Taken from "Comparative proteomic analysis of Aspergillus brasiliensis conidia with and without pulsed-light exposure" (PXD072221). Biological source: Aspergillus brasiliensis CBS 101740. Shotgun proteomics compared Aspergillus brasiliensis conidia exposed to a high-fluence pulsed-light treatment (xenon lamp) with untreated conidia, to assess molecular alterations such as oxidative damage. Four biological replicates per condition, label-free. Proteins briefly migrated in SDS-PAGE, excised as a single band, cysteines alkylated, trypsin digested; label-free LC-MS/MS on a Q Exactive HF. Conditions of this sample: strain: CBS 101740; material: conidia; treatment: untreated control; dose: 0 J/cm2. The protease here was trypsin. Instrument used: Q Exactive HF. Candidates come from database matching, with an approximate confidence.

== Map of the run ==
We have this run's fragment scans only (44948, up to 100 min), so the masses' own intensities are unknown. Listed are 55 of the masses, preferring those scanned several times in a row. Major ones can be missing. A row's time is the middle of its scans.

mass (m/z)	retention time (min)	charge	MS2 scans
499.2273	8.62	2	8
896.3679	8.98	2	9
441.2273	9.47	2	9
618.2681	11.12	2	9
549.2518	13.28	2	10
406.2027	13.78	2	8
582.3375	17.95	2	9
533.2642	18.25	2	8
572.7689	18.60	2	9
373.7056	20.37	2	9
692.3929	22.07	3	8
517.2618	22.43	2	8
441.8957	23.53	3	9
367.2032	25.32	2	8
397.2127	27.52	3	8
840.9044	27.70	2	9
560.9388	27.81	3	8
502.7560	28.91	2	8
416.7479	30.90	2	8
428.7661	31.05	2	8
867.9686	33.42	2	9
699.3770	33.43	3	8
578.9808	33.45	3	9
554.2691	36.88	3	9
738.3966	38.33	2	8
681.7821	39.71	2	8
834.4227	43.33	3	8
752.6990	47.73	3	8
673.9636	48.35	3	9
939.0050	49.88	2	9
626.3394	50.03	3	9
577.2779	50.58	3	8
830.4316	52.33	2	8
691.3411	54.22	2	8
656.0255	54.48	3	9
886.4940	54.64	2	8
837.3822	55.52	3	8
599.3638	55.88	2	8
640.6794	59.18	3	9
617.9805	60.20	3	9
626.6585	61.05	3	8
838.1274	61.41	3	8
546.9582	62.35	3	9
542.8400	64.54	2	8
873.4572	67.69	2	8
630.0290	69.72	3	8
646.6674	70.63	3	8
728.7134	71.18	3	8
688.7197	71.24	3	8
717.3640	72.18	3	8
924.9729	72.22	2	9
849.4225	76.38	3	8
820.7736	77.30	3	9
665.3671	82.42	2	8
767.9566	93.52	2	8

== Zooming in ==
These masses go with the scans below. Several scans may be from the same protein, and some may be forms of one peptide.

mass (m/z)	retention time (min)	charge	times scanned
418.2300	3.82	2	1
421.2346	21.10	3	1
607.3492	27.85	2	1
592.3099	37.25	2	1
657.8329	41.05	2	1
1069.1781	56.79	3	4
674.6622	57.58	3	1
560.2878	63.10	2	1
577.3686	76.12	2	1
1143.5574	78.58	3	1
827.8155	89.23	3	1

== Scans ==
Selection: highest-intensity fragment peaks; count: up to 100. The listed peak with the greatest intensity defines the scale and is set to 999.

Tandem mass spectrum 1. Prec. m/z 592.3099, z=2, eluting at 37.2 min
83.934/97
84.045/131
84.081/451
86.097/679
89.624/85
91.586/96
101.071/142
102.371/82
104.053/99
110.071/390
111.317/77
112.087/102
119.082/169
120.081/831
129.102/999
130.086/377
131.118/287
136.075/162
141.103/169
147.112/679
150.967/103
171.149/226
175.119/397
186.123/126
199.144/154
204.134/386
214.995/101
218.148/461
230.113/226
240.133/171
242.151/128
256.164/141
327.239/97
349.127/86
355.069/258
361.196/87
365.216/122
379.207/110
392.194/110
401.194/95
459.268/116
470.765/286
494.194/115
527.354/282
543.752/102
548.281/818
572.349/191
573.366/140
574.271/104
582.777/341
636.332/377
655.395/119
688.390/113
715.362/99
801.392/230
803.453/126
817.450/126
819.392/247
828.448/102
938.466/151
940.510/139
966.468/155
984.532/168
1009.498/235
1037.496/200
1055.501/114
Explained peaks:
y1	147.112
y2	218.148
y3	365.216
y6	636.332
b4	548.281
b7	819.392
b8	966.468
b9	1037.496
y1-H2O	129.102
y1-NH3	130.086
b7-H2O	801.392
b7-H2O++	401.194
a8	938.466
a9	1009.498
K-NH3 immonium	84.081
L/I immonium	86.097
R-NH3 immonium	112.087
F immonium	120.081
Y immonium	136.075
ID: YRLDPSSFAK - fairly confident
Source protein: Mitochondrial outer membrane protein porin (ASPBRDRAFT_31085, A0A1L9UIC0)

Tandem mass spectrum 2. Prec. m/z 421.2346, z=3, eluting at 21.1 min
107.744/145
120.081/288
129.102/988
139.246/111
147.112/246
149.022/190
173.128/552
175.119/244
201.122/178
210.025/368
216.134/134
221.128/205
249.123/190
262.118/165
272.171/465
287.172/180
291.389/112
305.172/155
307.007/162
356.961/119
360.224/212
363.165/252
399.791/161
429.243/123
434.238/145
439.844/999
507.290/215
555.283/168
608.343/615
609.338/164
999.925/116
Explained peaks:
y1	147.112
y3	360.224
y4	507.290
y5	608.343
b2	216.134
b3	287.172
b6	555.283
y1-H2O	129.102
int. TFN	363.165
F immonium	120.081
ID: SKAPNGVTFNVK - confident
Source protein: Mitochondrial outer membrane protein porin (ASPBRDRAFT_31085, A0A1L9UIC0)

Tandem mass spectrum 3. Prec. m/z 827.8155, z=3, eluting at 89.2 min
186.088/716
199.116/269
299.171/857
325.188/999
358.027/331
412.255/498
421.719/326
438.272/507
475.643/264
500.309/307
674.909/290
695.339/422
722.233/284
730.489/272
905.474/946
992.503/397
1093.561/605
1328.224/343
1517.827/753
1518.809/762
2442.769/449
Explained peaks:
y6	695.339
y8	905.474
y9	992.503
y10	1093.561
y14	1517.827
b2	186.088
b3	299.171
b4	412.255
int. LPN	325.188
int. ILPN	438.272
ID: ANIILPNLIPTLLTSPISTFNAR selected as M+2 - fairly confident
Source protein: eIF-2-alpha kinase activator GCN1 (ASPBRDRAFT_344574, A0A1L9U713)

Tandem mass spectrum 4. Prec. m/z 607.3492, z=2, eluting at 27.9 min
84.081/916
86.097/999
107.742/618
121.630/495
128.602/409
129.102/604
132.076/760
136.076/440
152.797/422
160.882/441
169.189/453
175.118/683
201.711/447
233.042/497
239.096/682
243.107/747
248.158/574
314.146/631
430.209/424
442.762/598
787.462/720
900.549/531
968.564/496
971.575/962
Explained peaks:
y1	175.118
y6	787.462
y7	900.549
y8	971.575
b2	243.107
b3	314.146
K-NH3 immonium	84.081
L/I immonium	86.097
ID: NQAIEIIEKR - fairly confident
Source protein: Phospho-2-dehydro-3-deoxyheptonate aldolase (ASPBRDRAFT_137439, A0A1L9U532)

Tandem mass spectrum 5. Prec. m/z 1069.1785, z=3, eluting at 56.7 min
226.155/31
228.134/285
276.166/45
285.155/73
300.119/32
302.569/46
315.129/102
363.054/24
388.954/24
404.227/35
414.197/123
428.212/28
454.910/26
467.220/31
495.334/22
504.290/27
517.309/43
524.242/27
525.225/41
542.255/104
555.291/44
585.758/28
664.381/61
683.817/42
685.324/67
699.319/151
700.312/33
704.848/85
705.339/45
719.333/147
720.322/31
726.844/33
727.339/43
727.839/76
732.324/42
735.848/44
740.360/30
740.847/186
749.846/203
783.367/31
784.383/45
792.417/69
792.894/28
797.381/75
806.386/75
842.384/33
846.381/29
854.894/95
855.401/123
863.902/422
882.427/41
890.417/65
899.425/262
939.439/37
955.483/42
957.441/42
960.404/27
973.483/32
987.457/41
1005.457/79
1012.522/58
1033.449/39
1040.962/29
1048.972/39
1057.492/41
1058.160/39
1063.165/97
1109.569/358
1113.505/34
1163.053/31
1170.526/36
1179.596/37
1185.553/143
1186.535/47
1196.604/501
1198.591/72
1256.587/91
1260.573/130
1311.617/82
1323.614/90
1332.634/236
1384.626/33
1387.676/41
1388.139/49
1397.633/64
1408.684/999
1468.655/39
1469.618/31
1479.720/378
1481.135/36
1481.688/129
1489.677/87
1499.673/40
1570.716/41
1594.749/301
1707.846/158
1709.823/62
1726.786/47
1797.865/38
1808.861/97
Explained peaks:
y6++	414.197
y7	955.483
y13++	863.902
y14	1797.865
y14++	899.425
b12	1408.684
b12++	704.848
b13	1479.720
b13++	740.360
b14++	797.381
b15++	890.417
y11-NH3++	705.339
y12-H2O	1594.749
y13-NH3	1709.823
y13-NH3++	855.401
y22-H2O++	1397.633
parent-H2O+++	1063.165
ID: APKPNFVVEHEC[Carbamidomethyl]ANWEKVDKWAEEHR - tentative
Source protein: Uncharacterized protein (ASPBRDRAFT_660526, A0A1L9U8M7), if the peptide is right

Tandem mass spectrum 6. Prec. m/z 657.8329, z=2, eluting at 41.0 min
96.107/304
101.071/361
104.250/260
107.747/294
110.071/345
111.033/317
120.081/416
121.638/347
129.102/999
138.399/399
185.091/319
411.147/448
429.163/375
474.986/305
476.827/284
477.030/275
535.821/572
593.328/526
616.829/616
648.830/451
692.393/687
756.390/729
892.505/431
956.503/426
Explained peaks: none made
ID: unidentified

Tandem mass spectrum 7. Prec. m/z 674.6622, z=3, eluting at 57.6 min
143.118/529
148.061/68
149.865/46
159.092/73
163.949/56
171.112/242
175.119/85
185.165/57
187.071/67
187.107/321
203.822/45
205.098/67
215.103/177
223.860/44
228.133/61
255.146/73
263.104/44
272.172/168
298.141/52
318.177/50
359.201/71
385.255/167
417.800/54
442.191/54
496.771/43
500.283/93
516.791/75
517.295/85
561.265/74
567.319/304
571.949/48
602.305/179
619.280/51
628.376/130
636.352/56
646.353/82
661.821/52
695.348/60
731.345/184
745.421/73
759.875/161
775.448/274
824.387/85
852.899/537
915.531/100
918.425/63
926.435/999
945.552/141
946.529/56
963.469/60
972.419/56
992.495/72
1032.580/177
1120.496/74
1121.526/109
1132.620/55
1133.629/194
Explained peaks:
y1	175.119
y2	272.172
y3	359.201
y5	602.305
y6	731.345
y9	1120.496
y11++	695.348
y12++	759.875
y13++	824.387
y14++	852.899
y15++	926.435
b2	171.112
b3	318.177
y2-NH3	255.146
a2	143.118
int. GE	187.071
int. FG	205.098
W immonium	159.092
ID: AVFGEERLPYEEGWSPR - confident
Source protein: Heme haloperoxidase family profile domain-containing protein (ASPBRDRAFT_192007, A0A1L9UVW2)

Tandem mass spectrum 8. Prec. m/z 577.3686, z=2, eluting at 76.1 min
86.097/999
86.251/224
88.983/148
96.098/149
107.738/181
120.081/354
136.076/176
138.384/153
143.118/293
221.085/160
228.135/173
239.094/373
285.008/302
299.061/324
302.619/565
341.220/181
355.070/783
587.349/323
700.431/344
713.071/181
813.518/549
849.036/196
Explained peaks:
y5	587.349
y6	700.431
y7	813.518
b3	228.135
b4	341.220
a2	143.118
L/I immonium	86.097
ID: GLGILITLTPR - fairly confident
Source protein: eIF-2-alpha kinase activator GCN1 (ASPBRDRAFT_344574, A0A1L9U713)

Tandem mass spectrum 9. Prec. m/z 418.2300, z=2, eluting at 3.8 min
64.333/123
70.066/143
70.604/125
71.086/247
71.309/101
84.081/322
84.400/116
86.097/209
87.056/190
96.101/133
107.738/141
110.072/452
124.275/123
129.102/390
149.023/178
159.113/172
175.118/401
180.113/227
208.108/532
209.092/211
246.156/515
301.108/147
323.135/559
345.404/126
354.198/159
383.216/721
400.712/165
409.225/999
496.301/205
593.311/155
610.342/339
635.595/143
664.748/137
Explained peaks:
y1	175.118
y2	246.156
y3	383.216
y4	496.301
y5	610.342
y6++	354.198
y5-NH3	593.311
b2-H2O	208.108
b2-NH3	209.092
b3-NH3	323.135
parent-H2O++	409.225
P immonium	70.066
L/I immonium	86.097
N immonium	87.056
H immonium	110.072
ID: QPNLHAR - confident
Source protein: Mitochondrial outer membrane protein porin (ASPBRDRAFT_31085, A0A1L9UIC0)

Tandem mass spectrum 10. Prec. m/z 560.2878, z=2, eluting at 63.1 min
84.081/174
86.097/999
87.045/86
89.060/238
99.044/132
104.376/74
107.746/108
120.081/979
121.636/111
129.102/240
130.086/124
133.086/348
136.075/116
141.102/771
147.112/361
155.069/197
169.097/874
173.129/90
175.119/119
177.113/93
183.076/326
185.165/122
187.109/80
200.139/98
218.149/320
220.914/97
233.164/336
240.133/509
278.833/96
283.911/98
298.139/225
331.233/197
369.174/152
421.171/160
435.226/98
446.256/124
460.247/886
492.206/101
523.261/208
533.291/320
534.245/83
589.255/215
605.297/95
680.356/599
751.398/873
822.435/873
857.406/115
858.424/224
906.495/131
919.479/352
Explained peaks:
y1	147.112
y2	218.149
y3	331.233
y4	446.256
y5	533.291
y6	680.356
y7	751.398
y8	822.435
y9	919.479
y9++	460.247
b3	298.139
b4	369.174
y1-H2O	129.102
y1-NH3	130.086
y2-H2O	200.139
b2-H2O	183.076
int. AP-CO	141.102
int. AP	169.097
int. APA	240.133
int. AFSD	421.171
int. PAAFSD	589.255
K-NH3 immonium	84.081
L/I immonium	86.097
F immonium	120.081
ID: [Acetyl]-SAPAAFSDIAK - confident
Source protein: Mitochondrial outer membrane protein porin (ASPBRDRAFT_31085, A0A1L9UIC0)

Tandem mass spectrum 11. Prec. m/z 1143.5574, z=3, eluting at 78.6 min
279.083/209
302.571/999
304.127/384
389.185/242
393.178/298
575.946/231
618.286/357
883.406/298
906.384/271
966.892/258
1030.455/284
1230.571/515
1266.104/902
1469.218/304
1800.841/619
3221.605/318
Explained peaks:
y7	883.406
y8	1030.455
y10	1230.571
y16	1800.841
y23++	1266.104
y27++	1469.218
b4	393.178
b3-H2O	304.127
ID: YSAAVGYSVPQYSAAITAGNNLTVFSASYYHR - tentative
Source protein: Mitochondrial outer membrane protein porin (ASPBRDRAFT_31085, A0A1L9UIC0), if the peptide is right

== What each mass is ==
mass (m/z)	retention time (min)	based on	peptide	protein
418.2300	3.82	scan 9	QPNLHAR	Mitochondrial outer membrane protein porin (A0A1L9UIC0)
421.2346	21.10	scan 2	SKAPNGVTFNVK	Mitochondrial outer membrane protein porin (A0A1L9UIC0)
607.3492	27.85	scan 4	NQAIEIIEKR	Phospho-2-dehydro-3-deoxyheptonate aldolase (A0A1L9U532)
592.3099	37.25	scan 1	YRLDPSSFAK	Mitochondrial outer membrane protein porin (A0A1L9UIC0)
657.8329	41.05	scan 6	unassigned	-
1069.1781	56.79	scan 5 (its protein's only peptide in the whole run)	APKPNFVVEHEC[Carbamidomethyl]ANWEKVDKWAEEHR (uncertain)	Uncharacterized protein (A0A1L9U8M7), if the peptide is right (rests on one peptide)
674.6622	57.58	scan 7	AVFGEERLPYEEGWSPR	Heme haloperoxidase family profile domain-containing protein (A0A1L9UVW2)
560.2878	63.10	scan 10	[Acetyl]-SAPAAFSDIAK	Mitochondrial outer membrane protein porin (A0A1L9UIC0)
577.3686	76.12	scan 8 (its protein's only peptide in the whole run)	GLGILITLTPR	eIF-2-alpha kinase activator GCN1 (A0A1L9U713) (rests on one peptide)
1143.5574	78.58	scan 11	YSAAVGYSVPQYSAAITAGNNLTVFSASYYHR (uncertain)	Mitochondrial outer membrane protein porin (A0A1L9UIC0), if the peptide is right
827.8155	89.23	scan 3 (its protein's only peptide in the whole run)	ANIILPNLIPTLLTSPISTFNAR selected as M+2	eIF-2-alpha kinase activator GCN1 (A0A1L9U713) (rests on one peptide)

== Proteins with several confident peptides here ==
- Scans 1, 2, 9 and 10: 4 peptides of Mitochondrial outer membrane protein porin (ASPBRDRAFT_31085, A0A1L9UIC0). These scans cover residues 2-12, 34-45, 186-192 and 292-301 of its 350 residues. Scan 11 may belong here too.
- Scans 3 and 8: 2 peptides of eIF-2-alpha kinase activator GCN1 (ASPBRDRAFT_344574, A0A1L9U713). These scans cover residues 2050-2072 and 2347-2357 of its 2652 residues.